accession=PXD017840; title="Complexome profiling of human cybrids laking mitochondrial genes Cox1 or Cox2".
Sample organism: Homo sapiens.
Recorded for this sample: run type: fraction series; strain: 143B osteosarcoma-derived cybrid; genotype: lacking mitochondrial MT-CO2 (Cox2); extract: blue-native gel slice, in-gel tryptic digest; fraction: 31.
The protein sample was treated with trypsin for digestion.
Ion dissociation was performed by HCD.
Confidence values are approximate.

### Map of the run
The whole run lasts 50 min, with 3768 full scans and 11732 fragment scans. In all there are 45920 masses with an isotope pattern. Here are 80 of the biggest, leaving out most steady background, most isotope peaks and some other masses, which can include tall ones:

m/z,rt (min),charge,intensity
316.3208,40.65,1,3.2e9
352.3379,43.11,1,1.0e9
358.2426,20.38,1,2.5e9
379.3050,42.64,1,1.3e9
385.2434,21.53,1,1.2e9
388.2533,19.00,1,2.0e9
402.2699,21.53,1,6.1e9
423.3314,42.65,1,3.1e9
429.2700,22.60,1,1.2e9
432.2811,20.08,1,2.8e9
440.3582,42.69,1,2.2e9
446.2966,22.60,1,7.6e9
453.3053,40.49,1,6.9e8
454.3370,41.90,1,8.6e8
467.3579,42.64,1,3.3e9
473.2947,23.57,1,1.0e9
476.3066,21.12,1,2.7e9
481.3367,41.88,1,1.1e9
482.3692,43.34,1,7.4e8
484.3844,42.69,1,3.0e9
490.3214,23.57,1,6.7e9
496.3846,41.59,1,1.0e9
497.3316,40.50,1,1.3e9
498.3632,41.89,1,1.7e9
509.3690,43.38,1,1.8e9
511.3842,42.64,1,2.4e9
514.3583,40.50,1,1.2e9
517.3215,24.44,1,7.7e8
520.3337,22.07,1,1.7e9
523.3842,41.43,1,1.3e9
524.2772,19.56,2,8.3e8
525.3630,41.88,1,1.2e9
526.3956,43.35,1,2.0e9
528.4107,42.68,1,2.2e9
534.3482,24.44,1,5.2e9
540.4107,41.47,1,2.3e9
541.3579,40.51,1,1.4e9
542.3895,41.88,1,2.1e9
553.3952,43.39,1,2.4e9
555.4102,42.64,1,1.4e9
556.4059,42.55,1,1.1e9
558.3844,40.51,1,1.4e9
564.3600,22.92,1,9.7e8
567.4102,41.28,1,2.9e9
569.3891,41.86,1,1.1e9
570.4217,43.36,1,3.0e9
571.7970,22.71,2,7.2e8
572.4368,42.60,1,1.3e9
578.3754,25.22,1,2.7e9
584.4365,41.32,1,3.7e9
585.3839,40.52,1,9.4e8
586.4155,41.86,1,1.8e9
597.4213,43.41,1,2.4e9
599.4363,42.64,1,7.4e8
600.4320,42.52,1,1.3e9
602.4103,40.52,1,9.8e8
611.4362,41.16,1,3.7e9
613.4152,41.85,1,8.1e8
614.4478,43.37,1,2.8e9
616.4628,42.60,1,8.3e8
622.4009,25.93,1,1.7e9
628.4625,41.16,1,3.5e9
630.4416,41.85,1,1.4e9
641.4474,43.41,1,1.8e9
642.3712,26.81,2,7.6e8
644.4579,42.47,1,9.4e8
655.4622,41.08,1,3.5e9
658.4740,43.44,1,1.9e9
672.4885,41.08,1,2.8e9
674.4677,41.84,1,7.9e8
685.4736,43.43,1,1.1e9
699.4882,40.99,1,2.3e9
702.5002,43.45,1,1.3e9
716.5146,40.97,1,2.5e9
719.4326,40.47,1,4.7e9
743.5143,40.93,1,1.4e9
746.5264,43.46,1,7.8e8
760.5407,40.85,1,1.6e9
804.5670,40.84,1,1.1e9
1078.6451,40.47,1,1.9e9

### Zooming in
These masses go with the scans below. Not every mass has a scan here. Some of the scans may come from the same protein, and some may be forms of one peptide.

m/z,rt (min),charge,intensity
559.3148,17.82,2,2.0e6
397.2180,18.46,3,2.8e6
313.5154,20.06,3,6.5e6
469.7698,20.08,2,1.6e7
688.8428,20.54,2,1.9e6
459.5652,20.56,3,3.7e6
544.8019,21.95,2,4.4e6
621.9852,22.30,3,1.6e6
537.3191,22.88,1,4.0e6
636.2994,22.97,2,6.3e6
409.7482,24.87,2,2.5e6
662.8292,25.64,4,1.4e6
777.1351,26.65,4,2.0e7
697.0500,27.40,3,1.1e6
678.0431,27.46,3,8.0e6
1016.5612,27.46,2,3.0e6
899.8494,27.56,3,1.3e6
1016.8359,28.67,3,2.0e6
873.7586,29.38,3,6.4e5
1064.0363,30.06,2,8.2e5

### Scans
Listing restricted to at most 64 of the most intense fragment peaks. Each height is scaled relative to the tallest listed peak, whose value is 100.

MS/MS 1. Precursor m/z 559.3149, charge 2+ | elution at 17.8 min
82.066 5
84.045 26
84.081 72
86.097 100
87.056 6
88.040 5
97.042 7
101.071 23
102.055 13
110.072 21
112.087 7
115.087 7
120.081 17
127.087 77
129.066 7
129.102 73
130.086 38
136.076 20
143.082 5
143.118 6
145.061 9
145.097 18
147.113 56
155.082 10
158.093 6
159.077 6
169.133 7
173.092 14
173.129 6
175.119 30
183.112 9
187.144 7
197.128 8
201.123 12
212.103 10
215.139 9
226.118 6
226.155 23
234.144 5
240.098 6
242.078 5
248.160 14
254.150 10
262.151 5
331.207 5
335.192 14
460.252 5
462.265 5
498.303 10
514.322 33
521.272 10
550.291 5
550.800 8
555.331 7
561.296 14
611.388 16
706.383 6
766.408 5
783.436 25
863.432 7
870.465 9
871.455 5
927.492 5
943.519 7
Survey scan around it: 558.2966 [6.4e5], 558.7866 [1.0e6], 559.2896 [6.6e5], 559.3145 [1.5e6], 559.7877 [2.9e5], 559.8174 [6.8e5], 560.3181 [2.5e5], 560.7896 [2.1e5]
Marked peaks:
147.113: y_1
248.160: y_2
335.192: y_3
498.303: b_4
611.388: b_5
783.436: b_6
870.465: b_7
129.102: y_1-H2O
130.086: y_1-NH3
766.408: b_6-NH3
550.800: parent-NH3++
84.045: imm(E-H2O)
84.081: imm(K-NH3)
86.097: imm(L/I)
102.055: imm(E)
112.087: imm(R-NH3)
Interpretation: RLEVLD(+57.02)STK
ID confidence: very likely
Source protein: Cytochrome b-c1 complex subunit Rieske, mitochondrial (UQCRFS1, P47985) (or a close relative)

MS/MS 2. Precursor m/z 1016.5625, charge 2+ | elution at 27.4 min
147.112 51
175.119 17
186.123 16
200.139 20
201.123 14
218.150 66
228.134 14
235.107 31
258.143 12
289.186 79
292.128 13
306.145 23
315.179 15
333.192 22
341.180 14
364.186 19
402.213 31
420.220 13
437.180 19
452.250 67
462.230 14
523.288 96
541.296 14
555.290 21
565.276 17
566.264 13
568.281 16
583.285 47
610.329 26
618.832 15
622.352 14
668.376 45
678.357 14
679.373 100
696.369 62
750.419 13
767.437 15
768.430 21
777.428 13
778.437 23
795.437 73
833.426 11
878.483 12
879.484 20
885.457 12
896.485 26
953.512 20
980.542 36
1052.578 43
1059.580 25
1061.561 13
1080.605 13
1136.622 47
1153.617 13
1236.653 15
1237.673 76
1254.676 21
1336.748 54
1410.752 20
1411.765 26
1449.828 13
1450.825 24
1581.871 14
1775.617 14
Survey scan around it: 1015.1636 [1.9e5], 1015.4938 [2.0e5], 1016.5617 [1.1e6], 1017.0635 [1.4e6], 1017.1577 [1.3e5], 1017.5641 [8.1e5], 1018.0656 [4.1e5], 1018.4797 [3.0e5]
Marked peaks:
147.112: y_1
218.150: y_2
289.186: y_3
452.250: y_4
523.288: y_5
622.352: y_6
679.373: y_7
778.437: y_8
879.484: y_9
980.542: y_10
1136.622: y_12
1237.673: y_13
1336.748: y_14
1449.828: y_15
186.123: b_2
333.192: b_3
420.220: b_4
583.285: b_5
696.369: b_6
795.437: b_7
896.485: b_8
953.512: b_9
1052.578: b_10
1153.617: b_11
1254.676: b_12
1410.752: b_14
200.139: y_2-H2O
201.123: y_2-NH3
610.329: y_13-H2O++
315.179: b_3-H2O
402.213: b_4-H2O
565.276: b_5-H2O
566.264: b_5-NH3
678.357: b_6-H2O
777.428: b_7-H2O
878.483: b_8-H2O
1236.653: b_12-H2O
618.832: b_12-H2O++
668.376: b_13-H2O++
555.290: a_5
767.437: a_7
228.134: int GVA
235.107: int FS
258.143: int VTG
292.128: int GFS
306.145: int AYA
364.186: int SYL
1411.765: b_14 isotope
Interpretation: KGFSYLVTGVTTVGVAYAAK
ID confidence: near certain
Source protein: Cytochrome b-c1 complex subunit Rieske, mitochondrial (UQCRFS1, P47985) (or a close relative)

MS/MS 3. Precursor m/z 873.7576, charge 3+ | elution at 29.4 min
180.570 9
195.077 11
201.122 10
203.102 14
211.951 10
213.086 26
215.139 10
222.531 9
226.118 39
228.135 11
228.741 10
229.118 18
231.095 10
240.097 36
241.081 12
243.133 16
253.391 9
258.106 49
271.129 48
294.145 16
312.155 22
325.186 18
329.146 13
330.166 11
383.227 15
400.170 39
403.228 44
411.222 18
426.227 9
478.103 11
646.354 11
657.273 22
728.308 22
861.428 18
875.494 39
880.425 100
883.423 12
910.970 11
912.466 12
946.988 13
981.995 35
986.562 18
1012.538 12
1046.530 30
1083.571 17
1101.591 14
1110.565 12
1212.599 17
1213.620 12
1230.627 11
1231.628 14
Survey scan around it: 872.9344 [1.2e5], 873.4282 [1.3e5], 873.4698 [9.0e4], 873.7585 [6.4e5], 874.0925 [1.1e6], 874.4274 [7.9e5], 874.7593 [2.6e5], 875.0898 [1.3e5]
Marked peaks:
403.228: y_3
880.425: y_7
861.428: y_14++
910.970: y_15++
981.995: y_17++
1046.530: y_18++
1110.565: y_19++
1231.628: y_21++
271.129: b_2
400.170: b_3
657.273: b_5
728.308: b_6
243.133: a_2
201.122: int LS
213.086: int DP
226.118: int PQ
229.118: int VE
240.097: int EQ-H2O
258.106: int EQ
312.155: int ELS-H2O
329.146: int QEA
330.166: int ELS
Interpretation: (+27.99)-EIEQEAAVELSQLRDPQHDLDR
ID confidence: toss-up
Source protein: Cytochrome b-c1 complex subunit Rieske, mitochondrial (UQCRFS1, P47985), if the peptide is right

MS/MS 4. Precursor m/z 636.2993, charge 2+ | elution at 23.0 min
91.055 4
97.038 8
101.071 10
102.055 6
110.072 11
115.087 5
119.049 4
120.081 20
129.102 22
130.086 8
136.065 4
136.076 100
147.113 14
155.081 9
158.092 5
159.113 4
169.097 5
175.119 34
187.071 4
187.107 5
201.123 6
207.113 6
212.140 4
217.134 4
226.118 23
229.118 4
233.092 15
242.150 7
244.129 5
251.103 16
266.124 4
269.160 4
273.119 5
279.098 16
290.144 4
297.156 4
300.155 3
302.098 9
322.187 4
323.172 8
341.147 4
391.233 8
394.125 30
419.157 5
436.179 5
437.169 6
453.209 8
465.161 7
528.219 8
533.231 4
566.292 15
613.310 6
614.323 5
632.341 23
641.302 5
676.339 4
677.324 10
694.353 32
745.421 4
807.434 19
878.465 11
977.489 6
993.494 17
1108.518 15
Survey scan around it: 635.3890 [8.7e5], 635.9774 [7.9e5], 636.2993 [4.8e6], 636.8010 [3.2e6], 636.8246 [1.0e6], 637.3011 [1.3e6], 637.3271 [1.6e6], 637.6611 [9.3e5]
Marked peaks:
175.119: y_1
290.144: y_2
453.209: y_3
566.292: y_4
694.353: y_5
807.434: y_6
878.465: y_7
993.494: y_8
1108.518: y_9
279.098: b_2
394.125: b_3
465.161: b_4
158.092: y_1-NH3
273.119: y_2-NH3
436.179: y_3-NH3
676.339: y_5-H2O
677.324: y_5-NH3
251.103: a_2
437.169: a_4
187.071: int DA
242.150: int IQ
300.155: int DAI
302.098: int DDA
101.071: imm(Q)
136.076: imm(Y)
Interpretation: YDDAIQLYDR
ID confidence: near certain
Source protein: ER membrane protein complex subunit 2 (EMC2, Q15006)

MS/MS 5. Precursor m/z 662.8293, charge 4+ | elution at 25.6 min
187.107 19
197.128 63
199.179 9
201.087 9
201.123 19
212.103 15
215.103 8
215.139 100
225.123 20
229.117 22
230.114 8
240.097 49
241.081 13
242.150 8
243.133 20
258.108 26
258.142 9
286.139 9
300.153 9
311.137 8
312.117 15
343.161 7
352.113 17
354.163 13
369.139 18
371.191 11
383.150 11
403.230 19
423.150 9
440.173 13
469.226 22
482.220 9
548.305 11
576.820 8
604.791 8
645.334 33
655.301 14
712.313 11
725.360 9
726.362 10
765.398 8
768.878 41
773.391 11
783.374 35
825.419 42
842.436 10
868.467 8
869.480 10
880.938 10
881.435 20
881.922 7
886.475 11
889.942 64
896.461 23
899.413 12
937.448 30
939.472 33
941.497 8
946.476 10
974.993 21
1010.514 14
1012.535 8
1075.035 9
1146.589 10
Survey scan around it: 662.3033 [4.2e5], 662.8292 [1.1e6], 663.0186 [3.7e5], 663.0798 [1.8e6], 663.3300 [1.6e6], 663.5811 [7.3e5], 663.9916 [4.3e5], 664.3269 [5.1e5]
Marked peaks: none made
Interpretation: unknown

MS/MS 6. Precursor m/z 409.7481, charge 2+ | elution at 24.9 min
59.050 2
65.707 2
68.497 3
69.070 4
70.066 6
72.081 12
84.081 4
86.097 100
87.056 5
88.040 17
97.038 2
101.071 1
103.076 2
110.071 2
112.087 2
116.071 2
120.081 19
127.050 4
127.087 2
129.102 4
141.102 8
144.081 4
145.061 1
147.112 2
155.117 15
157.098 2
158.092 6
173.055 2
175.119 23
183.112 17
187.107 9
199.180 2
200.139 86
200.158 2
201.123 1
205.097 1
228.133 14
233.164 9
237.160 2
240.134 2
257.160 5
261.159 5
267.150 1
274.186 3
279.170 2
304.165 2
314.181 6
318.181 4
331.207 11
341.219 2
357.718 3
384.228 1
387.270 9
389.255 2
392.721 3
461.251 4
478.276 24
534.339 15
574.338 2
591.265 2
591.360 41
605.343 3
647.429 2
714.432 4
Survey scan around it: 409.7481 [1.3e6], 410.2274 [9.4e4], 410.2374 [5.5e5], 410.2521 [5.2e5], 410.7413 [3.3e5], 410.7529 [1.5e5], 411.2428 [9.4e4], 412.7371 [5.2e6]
Marked peaks:
175.119: y_1
274.186: y_2
331.207: y_3
478.276: y_4
591.360: y_5
228.133: b_2
341.219: b_3
158.092: y_1-NH3
257.160: y_2-NH3
314.181: y_3-NH3
461.251: y_4-NH3
574.338: y_5-NH3
200.139: a_2
129.102: int GV-CO
157.098: int GV
205.097: int FG
233.164: int IF-CO
261.159: int IF
304.165: int FGV
318.181: int IFG
72.081: imm(V)
86.097: imm(L/I)
101.071: imm(Q)
112.087: imm(R-NH3)
120.081: imm(F)
Interpretation: VQIFGVR
ID confidence: near certain
Source protein: 1-phosphatidylinositol 4,5-bisphosphate phosphodiesterase delta-4 (PLCD4, Q9BRC7)

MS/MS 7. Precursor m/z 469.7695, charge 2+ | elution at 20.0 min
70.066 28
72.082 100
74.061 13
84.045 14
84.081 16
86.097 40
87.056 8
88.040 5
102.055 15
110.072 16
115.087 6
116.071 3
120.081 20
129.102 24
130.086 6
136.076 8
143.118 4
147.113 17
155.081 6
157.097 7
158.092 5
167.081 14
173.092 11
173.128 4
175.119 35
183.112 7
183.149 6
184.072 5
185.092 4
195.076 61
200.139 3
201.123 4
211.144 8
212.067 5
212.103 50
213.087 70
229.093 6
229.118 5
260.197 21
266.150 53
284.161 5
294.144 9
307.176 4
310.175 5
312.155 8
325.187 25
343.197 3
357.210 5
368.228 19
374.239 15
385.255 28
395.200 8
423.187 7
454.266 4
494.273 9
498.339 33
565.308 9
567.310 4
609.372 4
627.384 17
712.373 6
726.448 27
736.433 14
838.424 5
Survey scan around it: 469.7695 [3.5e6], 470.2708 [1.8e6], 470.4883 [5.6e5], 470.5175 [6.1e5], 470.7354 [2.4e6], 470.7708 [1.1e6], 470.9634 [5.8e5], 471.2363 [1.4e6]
Marked peaks:
175.119: y_1
385.255: y_3
498.339: y_4
726.448: y_6
213.087: b_2
158.092: y_1-NH3
368.228: y_3-NH3
195.076: b_2-H2O
423.187: b_4-H2O
88.040: a_1
185.092: a_2
70.066: imm(P)
86.097: imm(L/I)
Interpretation: DPLDLPLR
ID confidence: very likely
Source protein: Superkiller complex protein 2 (SKIC2, Q15477)

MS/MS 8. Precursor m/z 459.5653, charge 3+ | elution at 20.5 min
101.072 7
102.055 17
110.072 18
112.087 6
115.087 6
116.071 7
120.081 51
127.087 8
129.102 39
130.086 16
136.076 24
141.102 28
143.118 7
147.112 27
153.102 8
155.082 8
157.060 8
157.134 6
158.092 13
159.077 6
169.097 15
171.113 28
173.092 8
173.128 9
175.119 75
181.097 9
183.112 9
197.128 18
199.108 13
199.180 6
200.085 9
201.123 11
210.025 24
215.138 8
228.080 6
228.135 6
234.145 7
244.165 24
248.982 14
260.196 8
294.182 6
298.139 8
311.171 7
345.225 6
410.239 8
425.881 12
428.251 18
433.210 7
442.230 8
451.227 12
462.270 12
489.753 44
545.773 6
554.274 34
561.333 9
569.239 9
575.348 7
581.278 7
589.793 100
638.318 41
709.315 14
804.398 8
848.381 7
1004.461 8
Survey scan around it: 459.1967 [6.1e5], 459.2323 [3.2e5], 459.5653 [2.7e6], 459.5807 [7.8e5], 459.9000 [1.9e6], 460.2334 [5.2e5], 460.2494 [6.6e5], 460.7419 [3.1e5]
Marked peaks:
175.119: y_1
451.227: y_3
709.315: y_5
433.210: y_6++
489.753: y_7++
554.274: y_8++
589.793: y_9++
638.318: y_10++
425.881: y_10+++
199.108: b_2
158.092: y_1-NH3
848.381: y_6-NH3
581.278: y_9-NH3++
181.097: b_2-H2O
171.113: a_2
141.102: int PA-CO
169.097: int PA
298.139: int PAE
102.055: imm(E)
112.087: imm(R-NH3)
120.081: imm(F)
Interpretation: TPAEIREEFER
ID confidence: near certain
Source protein: DnaJ homolog subfamily C member 11 (DNAJC11, Q9NVH1)

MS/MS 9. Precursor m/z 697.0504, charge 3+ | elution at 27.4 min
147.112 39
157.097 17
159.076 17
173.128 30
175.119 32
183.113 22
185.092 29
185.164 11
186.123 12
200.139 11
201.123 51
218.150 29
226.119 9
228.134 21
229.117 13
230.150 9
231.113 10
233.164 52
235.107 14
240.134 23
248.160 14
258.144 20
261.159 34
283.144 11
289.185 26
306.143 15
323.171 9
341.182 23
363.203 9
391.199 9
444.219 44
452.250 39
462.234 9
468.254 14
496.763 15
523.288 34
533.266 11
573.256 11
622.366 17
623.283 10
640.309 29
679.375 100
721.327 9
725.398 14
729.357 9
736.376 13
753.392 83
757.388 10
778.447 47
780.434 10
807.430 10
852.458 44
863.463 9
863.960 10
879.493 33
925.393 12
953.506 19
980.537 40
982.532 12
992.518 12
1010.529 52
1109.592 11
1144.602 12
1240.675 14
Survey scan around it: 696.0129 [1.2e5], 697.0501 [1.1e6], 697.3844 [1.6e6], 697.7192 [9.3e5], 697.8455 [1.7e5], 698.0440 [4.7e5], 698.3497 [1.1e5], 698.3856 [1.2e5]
Compared with scan 2, this peptide measures about 57.02 Da heavier. Shared peaks include that scan's y_2, y_3, y_4, y_5, y_7, y_8, y_9 and y_10. Shifted by that mass: scan 2's b_5 to 640.309, b_6 to 753.392, b_7 to 852.458, b_8 to 953.506, b_9 to 1010.529.
Marked peaks:
147.112: y_1
218.150: y_2
289.185: y_3
452.250: y_4
523.288: y_5
679.375: y_7
778.447: y_8
879.493: y_9
980.537: y_10
186.123: b_1
640.309: b_5
753.392: b_6
852.458: b_7
953.506: b_8
1010.529: b_9
1109.592: b_10
200.139: y_2-H2O
201.123: y_2-NH3
226.119: b_2-NH3
623.283: b_5-NH3
468.254: b_8-H2O++
992.518: b_9-H2O
496.763: b_9-H2O++
725.398: a_6
982.532: a_9
157.097: int GV
159.076: int TG
228.134: int GVA
235.107: int FS
240.134: int VTG-H2O
258.144: int VTG
306.143: int AYA
391.199: int GVAY
Interpretation: (+57.02)-KGFSYLVTGVTTVGVAYAAK
ID confidence: toss-up
Could also be: K(+57.02)GFSYLVTGVTTVGVAYAAK (long shot)
The peaks do not settle the modification site.
Source protein: Cytochrome b-c1 complex subunit Rieske, mitochondrial (UQCRFS1, P47985) (or a close relative), if the peptide is right

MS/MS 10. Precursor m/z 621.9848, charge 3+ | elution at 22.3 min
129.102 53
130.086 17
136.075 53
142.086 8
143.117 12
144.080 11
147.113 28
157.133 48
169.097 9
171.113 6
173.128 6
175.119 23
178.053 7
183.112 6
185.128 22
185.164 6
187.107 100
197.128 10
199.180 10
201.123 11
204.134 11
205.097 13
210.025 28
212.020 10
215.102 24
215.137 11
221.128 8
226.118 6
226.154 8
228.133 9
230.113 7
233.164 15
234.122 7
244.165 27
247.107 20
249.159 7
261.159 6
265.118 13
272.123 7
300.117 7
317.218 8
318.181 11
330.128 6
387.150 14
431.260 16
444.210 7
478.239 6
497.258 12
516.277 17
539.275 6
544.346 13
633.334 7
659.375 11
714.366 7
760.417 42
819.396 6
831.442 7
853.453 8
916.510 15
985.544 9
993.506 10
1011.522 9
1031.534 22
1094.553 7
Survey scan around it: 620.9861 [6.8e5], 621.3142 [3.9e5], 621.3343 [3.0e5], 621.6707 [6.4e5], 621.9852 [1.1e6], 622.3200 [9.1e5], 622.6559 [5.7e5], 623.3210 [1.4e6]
Marked peaks:
147.113: y_1
244.165: y_2
516.277: y_5
853.453: y_8
1011.522: y_10
129.102: y_1-H2O
130.086: y_1-NH3
226.154: y_2-H2O
993.506: y_10-H2O
497.258: y_10-H2O++
136.075: imm(Y)
Interpretation: (+57.02)-ALFGLYMSASHIASNPK
ID confidence: long shot
Could also be: RVTFEADENENITVVK (long shot); ALFGLYM(+57.02)SASHIASNPK (long shot)
Source protein: ER membrane protein complex subunit 2 (EMC2, Q15006), if the peptide is right

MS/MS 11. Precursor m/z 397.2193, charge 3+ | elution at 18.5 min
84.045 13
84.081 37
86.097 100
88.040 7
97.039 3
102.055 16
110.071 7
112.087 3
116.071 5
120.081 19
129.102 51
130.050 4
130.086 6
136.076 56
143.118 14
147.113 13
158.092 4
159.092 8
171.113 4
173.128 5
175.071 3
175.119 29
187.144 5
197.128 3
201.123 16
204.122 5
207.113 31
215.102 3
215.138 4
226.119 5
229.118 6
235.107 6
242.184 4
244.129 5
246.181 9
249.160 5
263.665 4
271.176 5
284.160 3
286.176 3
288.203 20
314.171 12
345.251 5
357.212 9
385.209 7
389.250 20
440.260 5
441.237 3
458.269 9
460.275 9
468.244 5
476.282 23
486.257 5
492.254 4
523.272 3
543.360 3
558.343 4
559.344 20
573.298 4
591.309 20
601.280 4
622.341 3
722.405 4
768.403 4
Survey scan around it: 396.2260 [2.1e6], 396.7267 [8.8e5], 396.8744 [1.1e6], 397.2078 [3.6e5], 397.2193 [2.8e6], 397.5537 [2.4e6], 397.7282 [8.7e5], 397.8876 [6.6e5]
Marked peaks:
175.119: y_1
288.203: y_2
389.250: y_3
476.282: y_4
591.309: y_5
242.184: b_2
357.212: b_3
158.092: y_1-NH3
271.176: y_2-NH3
458.269: y_4-H2O
573.298: y_5-H2O
486.257: int KDLE
84.045: imm(E-H2O)
84.081: imm(K-NH3)
86.097: imm(L/I)
88.040: imm(D)
102.055: imm(E)
112.087: imm(R-NH3)
Interpretation: LKDLEDSTLR
ID confidence: very likely
Source protein: Isoform 4 of Inhibitor of nuclear factor kappa-B kinase-interacting protein (IKBIP, Q70UQ0-4)

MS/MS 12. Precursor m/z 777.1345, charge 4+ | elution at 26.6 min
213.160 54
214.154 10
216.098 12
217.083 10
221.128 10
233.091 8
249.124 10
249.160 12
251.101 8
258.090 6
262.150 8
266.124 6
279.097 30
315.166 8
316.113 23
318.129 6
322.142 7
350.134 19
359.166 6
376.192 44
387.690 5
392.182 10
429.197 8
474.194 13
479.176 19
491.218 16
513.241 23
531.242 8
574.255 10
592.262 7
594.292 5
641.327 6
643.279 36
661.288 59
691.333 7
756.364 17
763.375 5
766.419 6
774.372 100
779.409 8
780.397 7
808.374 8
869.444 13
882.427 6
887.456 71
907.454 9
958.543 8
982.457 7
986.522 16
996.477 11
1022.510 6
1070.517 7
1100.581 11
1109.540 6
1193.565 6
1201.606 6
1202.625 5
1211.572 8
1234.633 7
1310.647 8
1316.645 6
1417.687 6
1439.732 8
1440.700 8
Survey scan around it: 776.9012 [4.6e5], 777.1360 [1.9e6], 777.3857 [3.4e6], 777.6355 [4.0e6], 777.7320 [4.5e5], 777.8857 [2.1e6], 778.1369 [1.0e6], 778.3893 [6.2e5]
Marked peaks:
262.150: y_2
376.192: y_3
491.218: y_4
213.160: b_2
691.333: b_6
359.166: y_3-NH3
474.194: y_4-NH3
774.372: y_14-NH3++
315.166: int QSV
316.113: int DAE
318.129: int TDT
350.134: int YDA
392.182: int LYD
429.197: int DAEI
479.176: int YDAE
Interpretation: VLYDAEISQIH(+57.02)QSVTDTNVILSMDNSR
ID confidence: long shot
Could also be: VLYDAEISQIHQSVTD(+57.02)TNVILSMDNSR (long shot)
The peaks do not settle the modification site.
Source protein: Keratin, type II cytoskeletal 2 epidermal (KRT2, P35908) (or a close relative), a common contaminant, if the peptide is right

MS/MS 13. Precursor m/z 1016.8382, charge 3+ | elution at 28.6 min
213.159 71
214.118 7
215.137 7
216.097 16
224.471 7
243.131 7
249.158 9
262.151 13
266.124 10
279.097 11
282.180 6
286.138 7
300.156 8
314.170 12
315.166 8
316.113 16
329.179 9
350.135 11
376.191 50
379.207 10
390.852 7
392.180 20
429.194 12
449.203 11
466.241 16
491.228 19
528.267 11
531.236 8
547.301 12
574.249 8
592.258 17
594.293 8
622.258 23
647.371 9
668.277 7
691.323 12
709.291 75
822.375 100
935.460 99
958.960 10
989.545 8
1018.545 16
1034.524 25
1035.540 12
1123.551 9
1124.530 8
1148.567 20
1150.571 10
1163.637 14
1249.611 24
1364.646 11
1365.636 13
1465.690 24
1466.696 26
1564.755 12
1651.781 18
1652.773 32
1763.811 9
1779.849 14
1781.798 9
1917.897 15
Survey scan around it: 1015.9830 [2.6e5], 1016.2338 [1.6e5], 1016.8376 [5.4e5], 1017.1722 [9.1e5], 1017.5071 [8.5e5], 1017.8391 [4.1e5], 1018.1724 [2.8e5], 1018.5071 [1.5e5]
Marked peaks:
262.151: y_2
376.191: y_3
622.258: y_5
709.291: y_6
822.375: y_7
935.460: y_8
1034.524: y_9
1148.567: y_10
1249.611: y_11
1364.646: y_12
1465.690: y_13
1564.755: y_14
1651.781: y_15
1779.849: y_16
958.960: y_17++
213.159: b_2
691.323: b_6
1466.696: y_26-NH3++
214.118: int NV
215.137: int EI-CO
216.097: int SQ
243.131: int EI
266.124: int HQ
279.097: int YD
314.170: int AEI
315.166: int QSV
316.113: int DAE
329.179: int ISQ
350.135: int YDA
379.207: int QIH
392.180: int LYD
429.194: int DAEI
466.241: int SQIH
1652.773: y_15 isotope
Interpretation: VLYDAEISQIHQSVTDTNVILSMDNSR
ID confidence: near certain
Source protein: Keratin, type II cytoskeletal 2 epidermal (KRT2, P35908) (or a close relative), a common contaminant

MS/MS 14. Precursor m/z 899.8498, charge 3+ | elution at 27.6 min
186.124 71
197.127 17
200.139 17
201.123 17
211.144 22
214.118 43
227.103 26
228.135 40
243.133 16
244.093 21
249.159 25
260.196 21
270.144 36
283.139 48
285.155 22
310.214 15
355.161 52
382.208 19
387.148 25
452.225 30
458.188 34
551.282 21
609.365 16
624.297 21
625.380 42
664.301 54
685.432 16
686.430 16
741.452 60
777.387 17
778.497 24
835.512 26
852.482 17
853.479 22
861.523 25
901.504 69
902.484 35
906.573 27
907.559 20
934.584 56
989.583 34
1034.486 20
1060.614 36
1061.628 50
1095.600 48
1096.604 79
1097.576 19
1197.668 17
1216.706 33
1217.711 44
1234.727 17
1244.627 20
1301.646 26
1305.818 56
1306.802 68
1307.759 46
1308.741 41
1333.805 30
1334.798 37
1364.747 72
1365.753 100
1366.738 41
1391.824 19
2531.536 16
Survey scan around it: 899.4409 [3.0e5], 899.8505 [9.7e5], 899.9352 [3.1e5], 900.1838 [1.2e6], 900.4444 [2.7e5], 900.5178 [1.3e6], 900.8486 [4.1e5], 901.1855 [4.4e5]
Marked peaks:
260.196: y_2
741.452: y_6
1095.600: y_9
1364.747: y_12
228.135: b_3
285.155: b_4
625.380: b_7
835.512: b_9
934.584: b_10
1234.727: b_13
1333.805: b_14
852.482: y_7-NH3
1216.706: b_13-H2O
1217.711: b_13-NH3
609.365: b_13-NH3++
200.139: a_3
270.144: int PAT
310.214: int PLV
355.161: int PEQ
551.282: int PEQPV
624.297: int PATPEQ
1334.798: b_14 isotope
1365.753: y_12 isotope
Interpretation: GVAGALRPLVQATVPATPEQPVLD(+57.02)LK
ID confidence: long shot
Source protein: Cytochrome b-c1 complex subunit Rieske, mitochondrial (UQCRFS1, P47985) (or a close relative), if the peptide is right

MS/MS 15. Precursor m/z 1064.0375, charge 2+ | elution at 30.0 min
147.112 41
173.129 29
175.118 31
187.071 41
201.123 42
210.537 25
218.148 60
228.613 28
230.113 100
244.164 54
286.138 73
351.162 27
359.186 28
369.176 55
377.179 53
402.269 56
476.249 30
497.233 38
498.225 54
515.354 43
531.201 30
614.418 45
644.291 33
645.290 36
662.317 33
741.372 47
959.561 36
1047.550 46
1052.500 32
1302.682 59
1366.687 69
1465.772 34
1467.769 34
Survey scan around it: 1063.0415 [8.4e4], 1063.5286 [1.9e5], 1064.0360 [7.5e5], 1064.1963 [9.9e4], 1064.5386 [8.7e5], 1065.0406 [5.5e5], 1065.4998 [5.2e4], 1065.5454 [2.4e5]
Marked peaks:
147.112: y_1
218.148: y_2
402.269: y_4
515.354: y_5
614.418: y_6
1366.687: y_14
1465.772: y_15
187.071: b_2
286.138: b_3
662.317: b_6
201.123: y_2-NH3
1302.682: y_14-CH4SO
369.176: b_4-H2O
497.233: b_5-H2O
498.225: b_5-NH3
645.290: b_6-NH3
230.113: int TQ
377.179: int TQF
476.249: int VTQF
Interpretation: N(+0.98)AVTQFVSSM(+15.99)SASADVLALAK
ID confidence: very likely
Source protein: Cytochrome b-c1 complex subunit Rieske, mitochondrial (UQCRFS1, P47985) (or a close relative)

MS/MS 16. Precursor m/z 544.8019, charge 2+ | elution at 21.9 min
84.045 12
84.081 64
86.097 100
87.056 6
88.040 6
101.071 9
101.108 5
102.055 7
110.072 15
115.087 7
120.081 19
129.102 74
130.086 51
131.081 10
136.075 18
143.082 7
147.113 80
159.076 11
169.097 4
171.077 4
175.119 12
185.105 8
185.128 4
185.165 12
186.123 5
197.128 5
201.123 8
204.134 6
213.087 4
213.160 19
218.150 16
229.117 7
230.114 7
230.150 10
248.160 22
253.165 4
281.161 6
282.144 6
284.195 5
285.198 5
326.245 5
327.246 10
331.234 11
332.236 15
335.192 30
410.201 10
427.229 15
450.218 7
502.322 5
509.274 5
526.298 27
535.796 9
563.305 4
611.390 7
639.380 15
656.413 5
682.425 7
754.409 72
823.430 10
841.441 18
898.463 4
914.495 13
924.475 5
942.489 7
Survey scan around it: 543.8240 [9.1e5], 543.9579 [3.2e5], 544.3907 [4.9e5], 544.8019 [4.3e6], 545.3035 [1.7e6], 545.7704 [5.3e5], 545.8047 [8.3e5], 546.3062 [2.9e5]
Compared with scan 1, the neutral mass is about 29.03 Da lighter. Shared peaks include scan 1's y_1, y_2 and y_3. Shifted by that mass: scan 1's b_6 to 754.409, b_7 to 841.441.
Marked peaks:
147.113: y_1
248.160: y_2
335.192: y_3
450.218: y_4
563.305: y_5
185.105: b_1
427.229: b_3
526.298: b_4
639.380: b_5
754.409: b_6
841.441: b_7
942.489: b_8
129.102: y_1-H2O
130.086: y_1-NH3
230.150: y_2-H2O
281.161: b_2-NH3
410.201: b_3-NH3
509.274: b_4-NH3
823.430: b_7-H2O
924.475: b_8-H2O
611.390: a_5
914.495: a_8
535.796: parent-H2O++
185.165: int VL-CO
201.123: int EV-CO
213.160: int VL
229.117: int EV
84.045: imm(E-H2O)
84.081: imm(K-NH3)
86.097: imm(L/I)
88.040: imm(D)
101.108: imm(K)
102.055: imm(E)
Interpretation: (+27.99)-RLEVLDSTK
ID confidence: very likely
Source protein: Cytochrome b-c1 complex subunit Rieske, mitochondrial (UQCRFS1, P47985) (or a close relative)

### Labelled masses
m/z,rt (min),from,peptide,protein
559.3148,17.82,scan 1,RLEVLD(+57.02)STK,UQCRFS1 (or a close relative)
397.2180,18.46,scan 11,LKDLEDSTLR,IKBIP
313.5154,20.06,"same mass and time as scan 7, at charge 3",DPLDLPLR,SKIC2
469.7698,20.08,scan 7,DPLDLPLR,SKIC2
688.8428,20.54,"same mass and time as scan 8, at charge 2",TPAEIREEFER,DNAJC11
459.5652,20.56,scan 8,TPAEIREEFER,DNAJC11
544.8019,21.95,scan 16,(+27.99)-RLEVLDSTK,UQCRFS1 (or a close relative)
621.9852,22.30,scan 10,(+57.02)-ALFGLYMSASHIASNPK (only a guess),"EMC2, if the peptide is right"
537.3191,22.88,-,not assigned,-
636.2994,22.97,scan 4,YDDAIQLYDR,EMC2
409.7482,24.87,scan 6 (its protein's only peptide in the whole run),VQIFGVR,PLCD4 (rests on one peptide)
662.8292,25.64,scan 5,not assigned,-
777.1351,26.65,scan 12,VLYDAEISQIH(+57.02)QSVTDTNVILSMDNSR (only a guess),"KRT2 (or a close relative), a contaminant, if the peptide is right"
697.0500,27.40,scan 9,(+57.02)-KGFSYLVTGVTTVGVAYAAK (uncertain),"UQCRFS1 (or a close relative), if the peptide is right"
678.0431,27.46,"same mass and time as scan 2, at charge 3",KGFSYLVTGVTTVGVAYAAK,UQCRFS1 (or a close relative)
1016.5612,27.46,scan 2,KGFSYLVTGVTTVGVAYAAK,UQCRFS1 (or a close relative)
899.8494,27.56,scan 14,GVAGALRPLVQATVPATPEQPVLD(+57.02)LK (only a guess),"UQCRFS1 (or a close relative), if the peptide is right"
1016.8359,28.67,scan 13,VLYDAEISQIHQSVTDTNVILSMDNSR,"KRT2 (or a close relative), a contaminant"
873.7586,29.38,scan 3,(+27.99)-EIEQEAAVELSQLRDPQHDLDR (only a guess),"UQCRFS1, if the peptide is right"
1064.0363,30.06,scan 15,N(+0.98)AVTQFVSSM(+15.99)SASADVLALAK,UQCRFS1 (or a close relative)

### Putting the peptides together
- Scans 1, 2, 15 and 16: 3 peptides of Cytochrome b-c1 complex subunit Rieske, mitochondrial (UQCRFS1, P47985). These scans cover residues 93-101 and 111-151 of its 274 residues. Each could also come from a close relative. Scans 3, 9 and 14 may belong here too.